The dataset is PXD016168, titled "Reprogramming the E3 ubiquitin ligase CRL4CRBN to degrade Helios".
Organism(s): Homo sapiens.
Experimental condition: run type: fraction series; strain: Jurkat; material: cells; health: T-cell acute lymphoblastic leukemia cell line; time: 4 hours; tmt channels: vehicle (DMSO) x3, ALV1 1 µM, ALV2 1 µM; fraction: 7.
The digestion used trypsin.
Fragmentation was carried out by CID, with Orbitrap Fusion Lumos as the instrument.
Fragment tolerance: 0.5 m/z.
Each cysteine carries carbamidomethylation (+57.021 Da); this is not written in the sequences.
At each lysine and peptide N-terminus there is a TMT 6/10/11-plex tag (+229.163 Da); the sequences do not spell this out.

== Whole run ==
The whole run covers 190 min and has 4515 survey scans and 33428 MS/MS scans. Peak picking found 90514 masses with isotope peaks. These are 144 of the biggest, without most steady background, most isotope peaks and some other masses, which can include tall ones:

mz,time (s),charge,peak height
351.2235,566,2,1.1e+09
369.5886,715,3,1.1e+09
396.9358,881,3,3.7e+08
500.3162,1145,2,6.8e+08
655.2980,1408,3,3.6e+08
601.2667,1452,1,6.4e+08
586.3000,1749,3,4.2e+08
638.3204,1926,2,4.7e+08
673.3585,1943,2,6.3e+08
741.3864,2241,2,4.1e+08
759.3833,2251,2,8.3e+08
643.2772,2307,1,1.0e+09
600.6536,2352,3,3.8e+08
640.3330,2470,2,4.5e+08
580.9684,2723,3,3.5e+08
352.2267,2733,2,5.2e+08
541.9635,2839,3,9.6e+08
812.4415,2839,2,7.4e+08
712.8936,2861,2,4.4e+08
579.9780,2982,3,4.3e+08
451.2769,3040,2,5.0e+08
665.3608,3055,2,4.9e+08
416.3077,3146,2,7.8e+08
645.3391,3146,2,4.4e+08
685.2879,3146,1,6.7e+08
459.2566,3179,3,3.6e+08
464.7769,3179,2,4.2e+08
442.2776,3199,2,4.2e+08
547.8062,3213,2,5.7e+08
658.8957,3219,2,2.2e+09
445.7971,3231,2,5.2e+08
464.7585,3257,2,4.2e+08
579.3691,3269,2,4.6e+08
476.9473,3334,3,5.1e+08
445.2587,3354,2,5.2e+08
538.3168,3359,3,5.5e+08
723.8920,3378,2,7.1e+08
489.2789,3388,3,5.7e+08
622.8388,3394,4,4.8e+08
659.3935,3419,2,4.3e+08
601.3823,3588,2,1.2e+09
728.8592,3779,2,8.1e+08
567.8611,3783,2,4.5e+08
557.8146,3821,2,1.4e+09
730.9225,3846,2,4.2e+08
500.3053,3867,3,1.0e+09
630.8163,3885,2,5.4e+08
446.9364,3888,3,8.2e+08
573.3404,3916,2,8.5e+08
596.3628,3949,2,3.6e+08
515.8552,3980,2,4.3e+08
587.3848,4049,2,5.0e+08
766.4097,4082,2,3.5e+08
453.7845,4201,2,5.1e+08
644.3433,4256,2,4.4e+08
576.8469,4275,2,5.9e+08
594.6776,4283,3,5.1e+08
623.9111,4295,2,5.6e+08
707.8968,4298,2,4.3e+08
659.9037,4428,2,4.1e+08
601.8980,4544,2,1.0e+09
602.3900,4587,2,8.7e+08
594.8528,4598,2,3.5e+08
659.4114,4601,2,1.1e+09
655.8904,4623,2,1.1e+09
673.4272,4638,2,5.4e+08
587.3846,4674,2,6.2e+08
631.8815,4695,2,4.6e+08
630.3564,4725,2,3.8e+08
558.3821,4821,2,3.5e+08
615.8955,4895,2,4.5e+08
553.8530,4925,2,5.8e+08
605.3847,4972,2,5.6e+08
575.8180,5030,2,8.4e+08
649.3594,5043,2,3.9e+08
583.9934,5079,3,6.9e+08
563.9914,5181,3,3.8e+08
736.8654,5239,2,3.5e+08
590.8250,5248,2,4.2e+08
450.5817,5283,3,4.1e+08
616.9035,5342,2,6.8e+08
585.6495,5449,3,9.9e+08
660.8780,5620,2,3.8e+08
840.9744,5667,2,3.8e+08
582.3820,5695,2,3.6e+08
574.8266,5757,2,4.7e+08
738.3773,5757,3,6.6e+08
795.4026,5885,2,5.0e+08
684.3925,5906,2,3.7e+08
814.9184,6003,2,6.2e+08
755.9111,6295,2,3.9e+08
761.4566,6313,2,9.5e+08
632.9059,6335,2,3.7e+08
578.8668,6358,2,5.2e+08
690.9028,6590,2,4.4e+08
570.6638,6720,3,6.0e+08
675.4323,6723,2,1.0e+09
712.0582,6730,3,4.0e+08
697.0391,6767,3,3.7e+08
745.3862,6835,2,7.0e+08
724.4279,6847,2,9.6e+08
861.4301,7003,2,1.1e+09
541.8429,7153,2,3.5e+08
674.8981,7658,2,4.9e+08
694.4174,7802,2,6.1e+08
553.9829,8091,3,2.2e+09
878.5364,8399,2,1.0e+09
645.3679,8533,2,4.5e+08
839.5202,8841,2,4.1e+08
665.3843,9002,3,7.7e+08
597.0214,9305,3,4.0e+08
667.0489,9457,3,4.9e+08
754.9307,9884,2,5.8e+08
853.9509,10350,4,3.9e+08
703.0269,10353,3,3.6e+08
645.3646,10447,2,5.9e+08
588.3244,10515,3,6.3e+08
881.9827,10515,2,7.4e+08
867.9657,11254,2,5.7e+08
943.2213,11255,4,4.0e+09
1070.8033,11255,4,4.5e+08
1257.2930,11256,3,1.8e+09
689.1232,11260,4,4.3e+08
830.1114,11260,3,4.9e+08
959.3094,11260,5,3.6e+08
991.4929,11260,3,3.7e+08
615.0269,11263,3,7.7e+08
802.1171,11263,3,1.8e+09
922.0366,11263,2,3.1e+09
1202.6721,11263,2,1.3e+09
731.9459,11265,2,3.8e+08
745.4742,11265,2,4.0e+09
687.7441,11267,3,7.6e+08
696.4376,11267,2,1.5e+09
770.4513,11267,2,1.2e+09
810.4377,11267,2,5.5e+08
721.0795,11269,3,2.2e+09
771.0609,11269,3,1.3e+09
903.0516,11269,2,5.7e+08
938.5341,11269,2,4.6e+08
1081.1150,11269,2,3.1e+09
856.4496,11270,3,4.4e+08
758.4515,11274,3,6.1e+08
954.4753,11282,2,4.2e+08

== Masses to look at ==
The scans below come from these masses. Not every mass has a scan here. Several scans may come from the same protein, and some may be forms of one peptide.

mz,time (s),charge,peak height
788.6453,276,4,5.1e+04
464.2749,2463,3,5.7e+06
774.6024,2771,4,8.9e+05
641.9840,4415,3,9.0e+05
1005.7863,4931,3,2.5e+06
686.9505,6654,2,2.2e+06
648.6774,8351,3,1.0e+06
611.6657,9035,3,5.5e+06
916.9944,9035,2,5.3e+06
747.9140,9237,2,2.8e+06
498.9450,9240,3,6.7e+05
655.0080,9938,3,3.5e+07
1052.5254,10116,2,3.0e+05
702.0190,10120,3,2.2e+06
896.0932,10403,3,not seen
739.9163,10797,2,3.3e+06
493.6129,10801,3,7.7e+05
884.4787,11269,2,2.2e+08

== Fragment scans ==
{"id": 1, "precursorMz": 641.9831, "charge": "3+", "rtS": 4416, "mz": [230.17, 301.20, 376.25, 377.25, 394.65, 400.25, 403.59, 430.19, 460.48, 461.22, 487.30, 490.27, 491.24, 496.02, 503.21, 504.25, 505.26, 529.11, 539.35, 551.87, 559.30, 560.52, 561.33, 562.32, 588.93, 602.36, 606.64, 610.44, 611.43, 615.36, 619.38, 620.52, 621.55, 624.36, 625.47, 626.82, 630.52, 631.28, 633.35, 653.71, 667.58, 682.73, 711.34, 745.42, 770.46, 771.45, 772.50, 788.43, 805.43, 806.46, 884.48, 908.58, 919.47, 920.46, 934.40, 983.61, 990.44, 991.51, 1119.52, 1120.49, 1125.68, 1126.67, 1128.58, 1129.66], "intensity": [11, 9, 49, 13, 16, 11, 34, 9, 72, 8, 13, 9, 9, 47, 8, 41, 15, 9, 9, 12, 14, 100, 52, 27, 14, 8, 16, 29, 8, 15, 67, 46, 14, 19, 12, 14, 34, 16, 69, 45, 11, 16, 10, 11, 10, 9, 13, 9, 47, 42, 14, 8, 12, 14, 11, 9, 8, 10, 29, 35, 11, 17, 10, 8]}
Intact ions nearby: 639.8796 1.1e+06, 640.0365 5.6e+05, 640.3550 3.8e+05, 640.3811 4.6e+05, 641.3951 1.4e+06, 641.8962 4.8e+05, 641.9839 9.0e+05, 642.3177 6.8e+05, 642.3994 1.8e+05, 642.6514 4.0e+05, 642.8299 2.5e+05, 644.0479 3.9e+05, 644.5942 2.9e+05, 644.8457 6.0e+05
Peaks accounted for:
- 376.25: y1
- 377.25: y1 iso1
- 460.48: b6^2
- 490.27: b2
- 496.02: b7^2
- 503.21: y6^2
- 504.25: y2
- 505.26: y2 iso1
- 560.52: b8^2
- 602.36: y3-NH3
- 619.38: y3
- 653.71: b9^2
- 772.50: b5
- 788.43: y4-NH3
- 805.43: y4
- 919.47: b6
- 934.40: y5
- 990.44: b7
- 1119.52: b8
Proposed peptide: EMAPNM(+15.99)AEWDQK
Probability: 0.90
Lower-ranked matches: EM(+15.99)APNMAEWDQK - 0.05
The doubt is over which residue is modified.

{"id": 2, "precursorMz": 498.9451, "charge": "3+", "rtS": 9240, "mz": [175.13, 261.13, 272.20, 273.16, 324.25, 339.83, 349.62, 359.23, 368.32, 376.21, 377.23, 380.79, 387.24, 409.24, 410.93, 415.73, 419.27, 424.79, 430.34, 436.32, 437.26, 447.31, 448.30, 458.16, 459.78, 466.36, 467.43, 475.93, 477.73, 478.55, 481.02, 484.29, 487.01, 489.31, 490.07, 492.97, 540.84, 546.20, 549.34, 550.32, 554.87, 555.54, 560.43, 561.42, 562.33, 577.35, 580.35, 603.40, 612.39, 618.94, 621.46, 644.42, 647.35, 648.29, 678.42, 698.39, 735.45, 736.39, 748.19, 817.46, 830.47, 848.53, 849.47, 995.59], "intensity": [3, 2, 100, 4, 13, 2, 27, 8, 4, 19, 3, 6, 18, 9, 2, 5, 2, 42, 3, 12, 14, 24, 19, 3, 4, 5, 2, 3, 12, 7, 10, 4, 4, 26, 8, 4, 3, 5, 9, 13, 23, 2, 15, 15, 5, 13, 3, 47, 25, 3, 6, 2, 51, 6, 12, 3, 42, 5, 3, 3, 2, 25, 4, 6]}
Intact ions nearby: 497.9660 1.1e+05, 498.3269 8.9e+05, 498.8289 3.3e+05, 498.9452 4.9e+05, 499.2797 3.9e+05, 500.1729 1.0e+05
Peaks accounted for:
- 175.13: y1
- 272.20: y2
- 324.25: y5^2
- 359.23: b5-H2O^2
- 368.32: b5^2
- 380.79: y6^2
- 387.24: y3
- 409.24: y7^2
- 415.73: b6-H2O^2
- 424.79: b6^2
- 430.34: b2
- 459.78: y8^2
- 489.31: b7-H2O^2
- 549.34: a3
- 554.87: b8^2
- 577.35: b3
- 603.40: b9-H2O^2
- 612.39: b9^2
- 647.35: y5
- 648.29: y5 iso1
- 678.42: b4
- 735.45: b5
- 736.39: b5 iso1
- 817.46: y7
- 848.53: b6
- 849.47: b6 iso1
- 995.59: b7
Proposed peptide: SIFTGLM(+15.99)IDPR
Probability: 0.99
Lower-ranked matches: -

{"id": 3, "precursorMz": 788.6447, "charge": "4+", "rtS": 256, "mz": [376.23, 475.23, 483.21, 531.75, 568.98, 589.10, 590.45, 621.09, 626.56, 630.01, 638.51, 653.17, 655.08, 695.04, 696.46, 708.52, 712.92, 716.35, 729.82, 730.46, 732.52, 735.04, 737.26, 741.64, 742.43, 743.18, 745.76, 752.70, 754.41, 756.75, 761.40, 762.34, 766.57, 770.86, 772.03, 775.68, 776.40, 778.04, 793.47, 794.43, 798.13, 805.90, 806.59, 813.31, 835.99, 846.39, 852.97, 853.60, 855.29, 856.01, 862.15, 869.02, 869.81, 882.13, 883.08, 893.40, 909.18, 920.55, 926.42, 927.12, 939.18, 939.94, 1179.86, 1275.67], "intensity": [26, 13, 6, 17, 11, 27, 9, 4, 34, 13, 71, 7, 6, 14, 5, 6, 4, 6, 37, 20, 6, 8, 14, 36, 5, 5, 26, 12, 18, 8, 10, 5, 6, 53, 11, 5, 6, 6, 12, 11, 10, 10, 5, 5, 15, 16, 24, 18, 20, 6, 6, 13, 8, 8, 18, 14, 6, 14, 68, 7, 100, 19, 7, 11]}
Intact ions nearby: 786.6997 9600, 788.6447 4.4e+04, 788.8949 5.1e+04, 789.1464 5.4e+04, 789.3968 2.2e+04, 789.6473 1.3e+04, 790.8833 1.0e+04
Peaks accounted for:
- 376.23: y1
- 475.23: y2
- 626.56: b13^3
- 653.17: b3
- 754.41: a4
- 775.68: y12^2
- 855.29: b19^3
- 893.40: b21^3
- 926.42: b22^3
- 939.18: b13^2
- 1275.67: y10
Proposed peptide: LM(+15.99)YEHNLQRTACNMTYGSFGGVK
Probability: 0.50
Lower-ranked matches: LMYEHNLQRTACNM(+15.99)TYGSFGGVK - 0.35
The doubt is over which residue is modified.

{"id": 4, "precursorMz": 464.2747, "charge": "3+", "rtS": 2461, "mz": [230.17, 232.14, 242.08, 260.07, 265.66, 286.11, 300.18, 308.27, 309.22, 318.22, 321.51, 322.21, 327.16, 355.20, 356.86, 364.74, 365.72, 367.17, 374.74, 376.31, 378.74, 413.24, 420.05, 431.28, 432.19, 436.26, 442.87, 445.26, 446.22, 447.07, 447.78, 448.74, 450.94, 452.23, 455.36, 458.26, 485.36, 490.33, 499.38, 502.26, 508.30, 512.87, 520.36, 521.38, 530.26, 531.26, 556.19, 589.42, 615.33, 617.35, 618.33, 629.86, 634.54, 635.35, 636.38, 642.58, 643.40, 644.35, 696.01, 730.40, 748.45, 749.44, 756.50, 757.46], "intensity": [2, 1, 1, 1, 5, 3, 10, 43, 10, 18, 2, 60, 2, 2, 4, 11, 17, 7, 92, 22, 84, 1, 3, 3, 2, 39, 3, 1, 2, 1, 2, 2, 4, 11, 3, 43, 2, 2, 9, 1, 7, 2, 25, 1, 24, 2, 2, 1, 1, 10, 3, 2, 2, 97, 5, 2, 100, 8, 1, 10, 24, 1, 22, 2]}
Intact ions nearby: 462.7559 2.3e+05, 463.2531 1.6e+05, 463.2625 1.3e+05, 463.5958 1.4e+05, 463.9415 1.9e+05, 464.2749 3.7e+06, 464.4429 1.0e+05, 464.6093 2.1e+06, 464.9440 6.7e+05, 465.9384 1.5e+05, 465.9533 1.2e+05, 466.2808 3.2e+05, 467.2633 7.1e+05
Peaks accounted for:
- 265.66: b2^2
- 318.22: y4^2
- 322.21: b3^2
- 365.72: y5-H2O^2
- 367.17: b1
- 374.74: y5^2
- 376.31: y1
- 378.74: b4^2
- 431.28: y6^2
- 436.26: b5^2
- 458.26: parent-H2O^3
- 499.38: b7-H2O^2
- 508.30: b7^2
- 520.36: y3
- 521.38: y3 iso1
- 530.26: b2
- 531.26: b2 iso1
- 617.35: y4-H2O
- 635.35: y4
- 636.38: y4 iso1
- 643.40: b3
- 644.35: b3 iso1
- 730.40: y5-H2O
- 748.45: y5
- 749.44: y5 iso1
- 756.50: b4
- 757.46: b4 iso1
Proposed peptide: HYILN(+0.98)GSK
Probability: 0.99
Lower-ranked matches: -

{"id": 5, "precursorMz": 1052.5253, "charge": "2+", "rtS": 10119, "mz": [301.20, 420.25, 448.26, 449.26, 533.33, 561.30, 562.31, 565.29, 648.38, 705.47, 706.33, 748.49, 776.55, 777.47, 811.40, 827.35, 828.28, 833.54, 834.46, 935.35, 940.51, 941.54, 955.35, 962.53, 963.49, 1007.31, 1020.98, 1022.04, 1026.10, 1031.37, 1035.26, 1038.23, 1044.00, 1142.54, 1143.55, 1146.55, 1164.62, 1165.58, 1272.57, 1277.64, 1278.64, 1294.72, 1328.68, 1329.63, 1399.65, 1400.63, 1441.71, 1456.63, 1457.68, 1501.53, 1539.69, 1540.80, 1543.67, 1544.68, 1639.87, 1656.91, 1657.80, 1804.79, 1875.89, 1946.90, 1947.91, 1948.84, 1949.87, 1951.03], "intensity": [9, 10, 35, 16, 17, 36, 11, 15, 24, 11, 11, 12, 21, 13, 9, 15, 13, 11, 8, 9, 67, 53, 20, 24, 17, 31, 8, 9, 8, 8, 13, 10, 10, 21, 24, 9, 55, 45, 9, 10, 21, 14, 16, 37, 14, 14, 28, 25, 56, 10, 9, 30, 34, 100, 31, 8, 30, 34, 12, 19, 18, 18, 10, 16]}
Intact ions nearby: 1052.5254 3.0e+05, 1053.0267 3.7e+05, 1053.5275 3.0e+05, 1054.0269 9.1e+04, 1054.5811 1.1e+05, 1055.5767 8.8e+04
Peaks accounted for:
- 301.20: b1
- 420.25: a2
- 448.26: b2
- 533.33: a3
- 561.30: b3
- 562.31: b3 iso1
- 565.29: y4
- 648.38: b4
- 705.47: b5
- 748.49: a6
- 776.55: b6
- 777.47: b6 iso1
- 827.35: y6
- 833.54: b7
- 940.51: y7
- 962.53: b8
- 963.49: b8 iso1
- 1142.54: y9
- 1146.55: b10-H2O
- 1164.62: b10
- 1165.58: b10 iso1
- 1277.64: b11
- 1328.68: y11
- 1399.65: y12
- 1400.63: y12 iso1
- 1456.63: y13
- 1539.69: b13
- 1543.67: y14
- 1656.91: y15
Proposed peptide: AFISGAGESDIYVVMCR
Probability: 0.99
Lower-ranked matches: -

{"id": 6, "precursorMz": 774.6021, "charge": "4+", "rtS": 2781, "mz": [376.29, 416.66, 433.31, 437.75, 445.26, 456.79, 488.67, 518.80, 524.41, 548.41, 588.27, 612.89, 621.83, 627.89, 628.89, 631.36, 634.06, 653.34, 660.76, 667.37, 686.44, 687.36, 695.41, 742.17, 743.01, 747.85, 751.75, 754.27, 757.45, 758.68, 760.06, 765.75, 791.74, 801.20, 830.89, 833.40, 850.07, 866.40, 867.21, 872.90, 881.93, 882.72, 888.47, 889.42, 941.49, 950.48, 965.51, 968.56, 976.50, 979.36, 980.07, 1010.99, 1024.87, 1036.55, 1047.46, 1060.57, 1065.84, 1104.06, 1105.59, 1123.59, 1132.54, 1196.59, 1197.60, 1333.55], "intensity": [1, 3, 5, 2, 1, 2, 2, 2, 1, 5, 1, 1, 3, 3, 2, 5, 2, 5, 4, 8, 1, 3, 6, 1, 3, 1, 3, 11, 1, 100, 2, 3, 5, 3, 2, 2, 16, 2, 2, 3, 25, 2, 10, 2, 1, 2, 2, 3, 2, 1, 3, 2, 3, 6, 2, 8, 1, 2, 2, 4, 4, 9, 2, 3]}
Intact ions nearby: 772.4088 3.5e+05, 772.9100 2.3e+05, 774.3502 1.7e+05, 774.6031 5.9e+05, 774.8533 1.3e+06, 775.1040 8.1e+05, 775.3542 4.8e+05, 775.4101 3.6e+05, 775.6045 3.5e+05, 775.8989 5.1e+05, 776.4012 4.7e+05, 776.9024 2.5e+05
Peaks accounted for:
- 433.31: y2
- 548.41: y3
- 667.37: b9^2
- 695.41: y4
- 850.07: b20^3
- 866.40: b5
- 872.90: y14-H2O^2
- 881.93: y14^2
- 888.47: b13^2
- 950.48: y15^2
- 968.56: b14^2
- 976.50: y7
- 1036.55: b7
- 1060.57: b16^2
- 1123.59: b18-H2O^2
- 1132.54: b18^2
- 1196.59: b8
- 1197.60: b8 iso1
- 1333.55: b9
Proposed peptide: NNFTCVACHPTEDCIASGHM(+15.99)DGK
Probability: 0.99
Lower-ranked matches: -

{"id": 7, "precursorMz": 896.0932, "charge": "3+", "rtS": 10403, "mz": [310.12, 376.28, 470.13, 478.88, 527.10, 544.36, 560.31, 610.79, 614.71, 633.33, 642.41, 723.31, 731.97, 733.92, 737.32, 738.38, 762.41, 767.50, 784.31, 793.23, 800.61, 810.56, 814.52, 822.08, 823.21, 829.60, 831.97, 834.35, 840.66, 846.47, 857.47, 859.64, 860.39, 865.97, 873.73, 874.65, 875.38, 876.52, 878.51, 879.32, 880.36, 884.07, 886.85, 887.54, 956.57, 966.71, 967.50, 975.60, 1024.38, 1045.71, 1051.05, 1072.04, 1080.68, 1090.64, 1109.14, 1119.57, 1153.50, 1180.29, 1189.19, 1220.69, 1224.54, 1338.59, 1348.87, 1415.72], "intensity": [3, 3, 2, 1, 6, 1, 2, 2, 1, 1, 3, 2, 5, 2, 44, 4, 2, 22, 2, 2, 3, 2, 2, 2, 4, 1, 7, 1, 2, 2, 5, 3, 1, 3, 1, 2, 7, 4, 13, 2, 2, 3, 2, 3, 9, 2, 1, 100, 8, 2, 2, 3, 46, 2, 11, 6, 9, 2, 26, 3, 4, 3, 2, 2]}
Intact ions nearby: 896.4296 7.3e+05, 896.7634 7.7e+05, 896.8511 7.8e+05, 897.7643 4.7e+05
Peaks accounted for:
- 310.12: y2
- 527.10: y4
- 642.41: b4
- 731.97: b11^2
- 737.32: y6
- 738.38: y6 iso1
- 767.50: b12^2
- 831.97: b13^2
- 857.47: b6
- 865.97: y14^2
- 875.38: y7-H2O
- 876.52: y7-H2O iso1
- 956.57: b7
- 975.60: b15^2
- 1024.38: y8
- 1080.68: b17^2
- 1109.14: b18^2
- 1119.57: b8
- 1153.50: y9
- 1189.19: b19^2
- 1220.69: b9
- 1224.54: y10
- 1338.59: y11
- 1348.87: b10
Proposed peptide: IADISQVYTQNAEMRPLGCCM
Probability: 0.99
Lower-ranked matches: -

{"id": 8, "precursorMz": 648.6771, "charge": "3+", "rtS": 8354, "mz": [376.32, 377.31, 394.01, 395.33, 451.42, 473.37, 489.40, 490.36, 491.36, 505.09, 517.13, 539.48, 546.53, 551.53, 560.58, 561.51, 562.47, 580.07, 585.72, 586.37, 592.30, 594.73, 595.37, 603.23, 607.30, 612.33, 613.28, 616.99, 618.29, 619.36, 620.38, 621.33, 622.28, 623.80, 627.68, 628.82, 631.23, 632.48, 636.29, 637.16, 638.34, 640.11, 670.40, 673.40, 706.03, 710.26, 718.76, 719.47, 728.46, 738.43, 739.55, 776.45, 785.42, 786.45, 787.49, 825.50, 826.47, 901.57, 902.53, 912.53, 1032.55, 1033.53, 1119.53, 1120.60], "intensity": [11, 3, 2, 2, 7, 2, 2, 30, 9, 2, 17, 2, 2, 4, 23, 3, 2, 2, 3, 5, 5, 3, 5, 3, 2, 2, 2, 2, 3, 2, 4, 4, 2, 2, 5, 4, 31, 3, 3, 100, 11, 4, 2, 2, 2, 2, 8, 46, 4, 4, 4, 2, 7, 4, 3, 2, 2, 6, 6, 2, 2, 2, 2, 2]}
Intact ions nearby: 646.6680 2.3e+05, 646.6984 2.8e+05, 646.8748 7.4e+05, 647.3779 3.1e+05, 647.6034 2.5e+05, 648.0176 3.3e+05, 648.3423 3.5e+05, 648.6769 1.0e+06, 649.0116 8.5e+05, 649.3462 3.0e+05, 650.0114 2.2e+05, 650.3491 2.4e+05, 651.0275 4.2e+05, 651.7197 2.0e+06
Peaks accounted for:
- 376.32: y1
- 377.31: y1 iso1
- 473.37: y2-NH3
- 490.36: y2
- 491.36: y2 iso1
- 517.13: b7^2
- 560.58: b8^2
- 620.38: y3-NH3
- 673.40: b4
- 738.43: y4
- 825.50: y5
- 901.57: b6
- 912.53: y6
- 1032.55: b7
- 1119.53: b8
Proposed peptide: SDQLLDMSSTFNK
Probability: 0.99
Lower-ranked matches: -

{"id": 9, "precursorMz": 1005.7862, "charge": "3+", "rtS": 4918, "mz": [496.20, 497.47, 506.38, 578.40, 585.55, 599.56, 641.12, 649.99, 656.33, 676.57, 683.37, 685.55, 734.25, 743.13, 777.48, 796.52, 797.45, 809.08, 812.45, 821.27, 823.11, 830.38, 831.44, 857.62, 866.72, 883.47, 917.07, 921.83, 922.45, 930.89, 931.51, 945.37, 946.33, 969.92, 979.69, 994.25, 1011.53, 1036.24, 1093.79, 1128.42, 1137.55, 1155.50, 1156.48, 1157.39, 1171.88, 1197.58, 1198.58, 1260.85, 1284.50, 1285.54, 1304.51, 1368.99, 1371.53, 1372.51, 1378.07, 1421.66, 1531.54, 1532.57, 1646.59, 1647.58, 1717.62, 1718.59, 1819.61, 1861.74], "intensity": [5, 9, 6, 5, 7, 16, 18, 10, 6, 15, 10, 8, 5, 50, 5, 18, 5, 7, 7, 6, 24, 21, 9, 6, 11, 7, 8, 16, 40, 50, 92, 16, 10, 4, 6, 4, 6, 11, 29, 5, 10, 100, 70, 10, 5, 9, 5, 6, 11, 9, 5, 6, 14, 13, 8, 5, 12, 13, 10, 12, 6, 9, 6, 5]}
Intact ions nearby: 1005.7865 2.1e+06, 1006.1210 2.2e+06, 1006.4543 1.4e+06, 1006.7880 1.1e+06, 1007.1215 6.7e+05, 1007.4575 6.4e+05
Peaks accounted for:
- 496.20: y4
- 506.38: b7^2
- 578.40: y10^2
- 599.56: b8^2
- 649.99: b9^2
- 656.33: y5
- 683.37: b4
- 685.55: b10^2
- 743.13: b11^2 or y6
- 796.52: b5
- 797.45: b5 iso1
- 812.45: y7-H2O
- 823.11: b12^2
- 830.38: y7
- 831.44: y7 iso1
- 866.72: b13^2
- 883.47: b6
- 921.83: b14-H2O^2
- 930.89: b14^2
- 945.37: y8
- 946.33: y8 iso1
- 979.69: b15^2
- 1011.53: b7
- 1036.24: b16^2
- 1093.79: b17^2
- 1155.50: y10
- 1156.48: y10 iso1
- 1197.58: b8
- 1198.58: b8 iso1
- 1284.50: y11
- 1285.54: y11 iso1
- 1304.51: b21^2
- 1371.53: y12
- 1372.51: y12 iso1
- 1378.07: b22^2
- 1531.54: y13
- 1532.57: y13 iso1
- 1646.59: y14
- 1647.58: y14 iso1
- 1717.62: y15
Proposed peptide: TQSHISQWTADCSEPLDSSCSFSR
Probability: 0.99
Lower-ranked matches: -

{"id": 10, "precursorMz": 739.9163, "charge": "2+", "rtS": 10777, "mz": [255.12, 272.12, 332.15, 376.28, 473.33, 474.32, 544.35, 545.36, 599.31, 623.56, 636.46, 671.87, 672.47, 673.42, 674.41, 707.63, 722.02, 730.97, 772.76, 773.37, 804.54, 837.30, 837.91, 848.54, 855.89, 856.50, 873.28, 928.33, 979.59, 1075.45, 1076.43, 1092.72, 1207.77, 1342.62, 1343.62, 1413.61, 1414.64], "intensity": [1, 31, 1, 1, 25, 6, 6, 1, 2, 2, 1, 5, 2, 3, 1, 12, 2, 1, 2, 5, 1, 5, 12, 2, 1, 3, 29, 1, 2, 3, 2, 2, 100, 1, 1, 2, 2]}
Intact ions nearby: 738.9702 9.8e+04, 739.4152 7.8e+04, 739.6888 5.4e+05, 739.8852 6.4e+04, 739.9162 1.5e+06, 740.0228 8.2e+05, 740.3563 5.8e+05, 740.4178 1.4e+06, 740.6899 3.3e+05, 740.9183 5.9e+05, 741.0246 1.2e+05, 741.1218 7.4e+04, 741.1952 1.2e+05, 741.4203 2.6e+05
Against scan 2, the neutral mass is about 16.00 Da lighter. Shared peaks include scan 2's b6 and y2. Shifted by that mass: scan 2's b7 to 979.59.
Peaks accounted for:
- 272.12: y2
- 707.63: a5
- 848.54: b6
- 979.59: b7
- 1092.72: b8
- 1207.77: b9
Proposed peptide: SIFTGLMIDPR
Probability: 0.90
Lower-ranked matches: -

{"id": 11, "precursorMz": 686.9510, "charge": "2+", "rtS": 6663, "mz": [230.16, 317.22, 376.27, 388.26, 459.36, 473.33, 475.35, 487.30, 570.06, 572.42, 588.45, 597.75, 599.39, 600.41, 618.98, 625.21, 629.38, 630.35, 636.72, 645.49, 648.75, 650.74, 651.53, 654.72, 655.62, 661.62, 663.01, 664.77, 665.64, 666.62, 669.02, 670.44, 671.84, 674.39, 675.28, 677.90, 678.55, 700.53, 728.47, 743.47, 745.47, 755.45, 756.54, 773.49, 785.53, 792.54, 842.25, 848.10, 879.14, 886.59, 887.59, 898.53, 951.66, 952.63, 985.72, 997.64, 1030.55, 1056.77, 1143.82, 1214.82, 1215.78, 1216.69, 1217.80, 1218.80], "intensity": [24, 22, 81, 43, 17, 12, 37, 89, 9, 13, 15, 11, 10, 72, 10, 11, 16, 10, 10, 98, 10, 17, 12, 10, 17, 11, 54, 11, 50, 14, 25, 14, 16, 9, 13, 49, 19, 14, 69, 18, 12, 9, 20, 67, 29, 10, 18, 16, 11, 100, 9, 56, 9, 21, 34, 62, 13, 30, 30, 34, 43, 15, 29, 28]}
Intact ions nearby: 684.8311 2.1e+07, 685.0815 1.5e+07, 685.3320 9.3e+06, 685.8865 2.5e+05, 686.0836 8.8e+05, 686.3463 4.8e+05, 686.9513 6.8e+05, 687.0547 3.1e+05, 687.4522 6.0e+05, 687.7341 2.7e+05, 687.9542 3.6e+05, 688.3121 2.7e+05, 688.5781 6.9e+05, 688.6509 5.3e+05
Peaks accounted for:
- 317.22: b1
- 376.27: y1
- 388.26: b2
- 459.36: a3
- 475.35: y2
- 487.30: b3
- 572.42: a4
- 588.45: y3
- 600.41: b4
- 645.49: y4
- 677.90: parent-H2O^2
- 728.47: b5
- 756.54: y5-NH3
- 773.49: y5
- 785.53: b6
- 886.59: y6
- 887.59: y6 iso1
- 898.53: b7
- 985.72: y7
- 997.64: b8
- 1056.77: y8
Proposed peptide: SAVIQGLVK
Probability: 0.99
Lower-ranked matches: -

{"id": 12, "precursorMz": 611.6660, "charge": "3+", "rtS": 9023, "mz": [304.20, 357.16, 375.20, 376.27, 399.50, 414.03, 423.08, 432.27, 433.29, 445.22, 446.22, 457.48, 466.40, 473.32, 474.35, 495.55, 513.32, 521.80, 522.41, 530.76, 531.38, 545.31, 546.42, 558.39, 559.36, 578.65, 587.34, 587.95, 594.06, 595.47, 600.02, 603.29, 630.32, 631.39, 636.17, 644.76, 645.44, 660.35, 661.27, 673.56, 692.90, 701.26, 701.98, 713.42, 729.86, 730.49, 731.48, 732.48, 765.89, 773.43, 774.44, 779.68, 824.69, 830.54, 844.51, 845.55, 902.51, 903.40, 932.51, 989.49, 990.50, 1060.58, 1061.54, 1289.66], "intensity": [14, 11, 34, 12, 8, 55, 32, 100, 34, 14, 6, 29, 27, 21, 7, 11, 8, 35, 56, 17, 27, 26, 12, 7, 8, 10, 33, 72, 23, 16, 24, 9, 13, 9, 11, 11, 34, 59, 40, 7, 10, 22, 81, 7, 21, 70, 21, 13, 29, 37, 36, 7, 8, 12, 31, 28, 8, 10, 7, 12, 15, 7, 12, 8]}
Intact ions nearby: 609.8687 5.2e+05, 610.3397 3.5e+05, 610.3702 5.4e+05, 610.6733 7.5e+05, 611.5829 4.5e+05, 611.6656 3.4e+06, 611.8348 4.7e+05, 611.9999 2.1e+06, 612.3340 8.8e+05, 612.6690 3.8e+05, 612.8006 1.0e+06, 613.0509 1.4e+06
Peaks accounted for:
- 304.20: y2
- 357.16: y3-H2O
- 375.20: y3
- 376.27: y3 iso1
- 432.27: y4
- 433.29: y4 iso1
- 457.48: b7-H2O^2
- 466.40: b7^2
- 495.55: y9^2
- 521.80: b8-H2O^2
- 530.76: b8^2
- 531.38: a3
- 545.31: y5
- 546.42: y5 iso1
- 559.36: b3
- 587.34: b9^2
- 630.32: b4
- 644.76: b10^2
- 660.35: y6
- 701.26: b11^2
- 713.42: b5-H2O
- 729.86: b12^2
- 765.89: b13^2
- 773.43: y7
- 844.51: b6
- 902.51: y8
- 989.49: y9
- 1060.58: b8
Proposed peptide: ESLATLSELDLGAER
Probability: 0.99
Lower-ranked matches: -

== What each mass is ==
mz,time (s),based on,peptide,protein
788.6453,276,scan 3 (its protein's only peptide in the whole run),LM(+15.99)YEHNLQRTACNMTYGSFGGVK (site uncertain),BBS9 (rests on one peptide)
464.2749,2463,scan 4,HYILN(+0.98)GSK,ACAD8 (or a close relative)
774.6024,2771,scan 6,NNFTCVACHPTEDCIASGHM(+15.99)DGK,WDR75
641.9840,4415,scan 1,EMAPNM(+15.99)AEWDQK (site uncertain),ACAD8
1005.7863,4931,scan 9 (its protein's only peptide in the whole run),TQSHISQWTADCSEPLDSSCSFSR,CTIF (rests on one peptide)
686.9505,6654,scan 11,SAVIQGLVK,WDR75
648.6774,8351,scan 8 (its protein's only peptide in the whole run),SDQLLDMSSTFNK,VAMP5 (rests on one peptide)
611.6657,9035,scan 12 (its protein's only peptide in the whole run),ESLATLSELDLGAER,RASAL3 (rests on one peptide)
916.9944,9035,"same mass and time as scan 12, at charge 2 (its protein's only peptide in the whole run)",ESLATLSELDLGAER,RASAL3 (rests on one peptide)
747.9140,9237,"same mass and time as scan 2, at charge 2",SIFTGLM(+15.99)IDPR,WDR75
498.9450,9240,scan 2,SIFTGLM(+15.99)IDPR,WDR75
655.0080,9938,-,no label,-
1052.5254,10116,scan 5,AFISGAGESDIYVVMCR,ACAD8
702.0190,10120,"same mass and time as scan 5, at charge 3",AFISGAGESDIYVVMCR,ACAD8
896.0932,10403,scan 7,IADISQVYTQNAEMRPLGCCM,PSMA6
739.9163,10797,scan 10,SIFTGLMIDPR,WDR75
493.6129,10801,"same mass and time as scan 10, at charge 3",SIFTGLMIDPR,WDR75
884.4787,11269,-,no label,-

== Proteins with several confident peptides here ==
- Scans 1, 4 and 5: 3 peptides of Isobutyryl-CoA dehydrogenase, mitochondrial (ACAD8, Q9UKU7). These scans cover residues 59-70 and 182-206 of its 415 residues. 1 of the peptides could also come from a close relative.
- Scans 2, 6, 10 and 11: 3 peptides of WD repeat-containing protein 75 (WDR75, Q8IWA0). These scans cover residues 204-226, 324-332 and 335-345 of its 830 residues.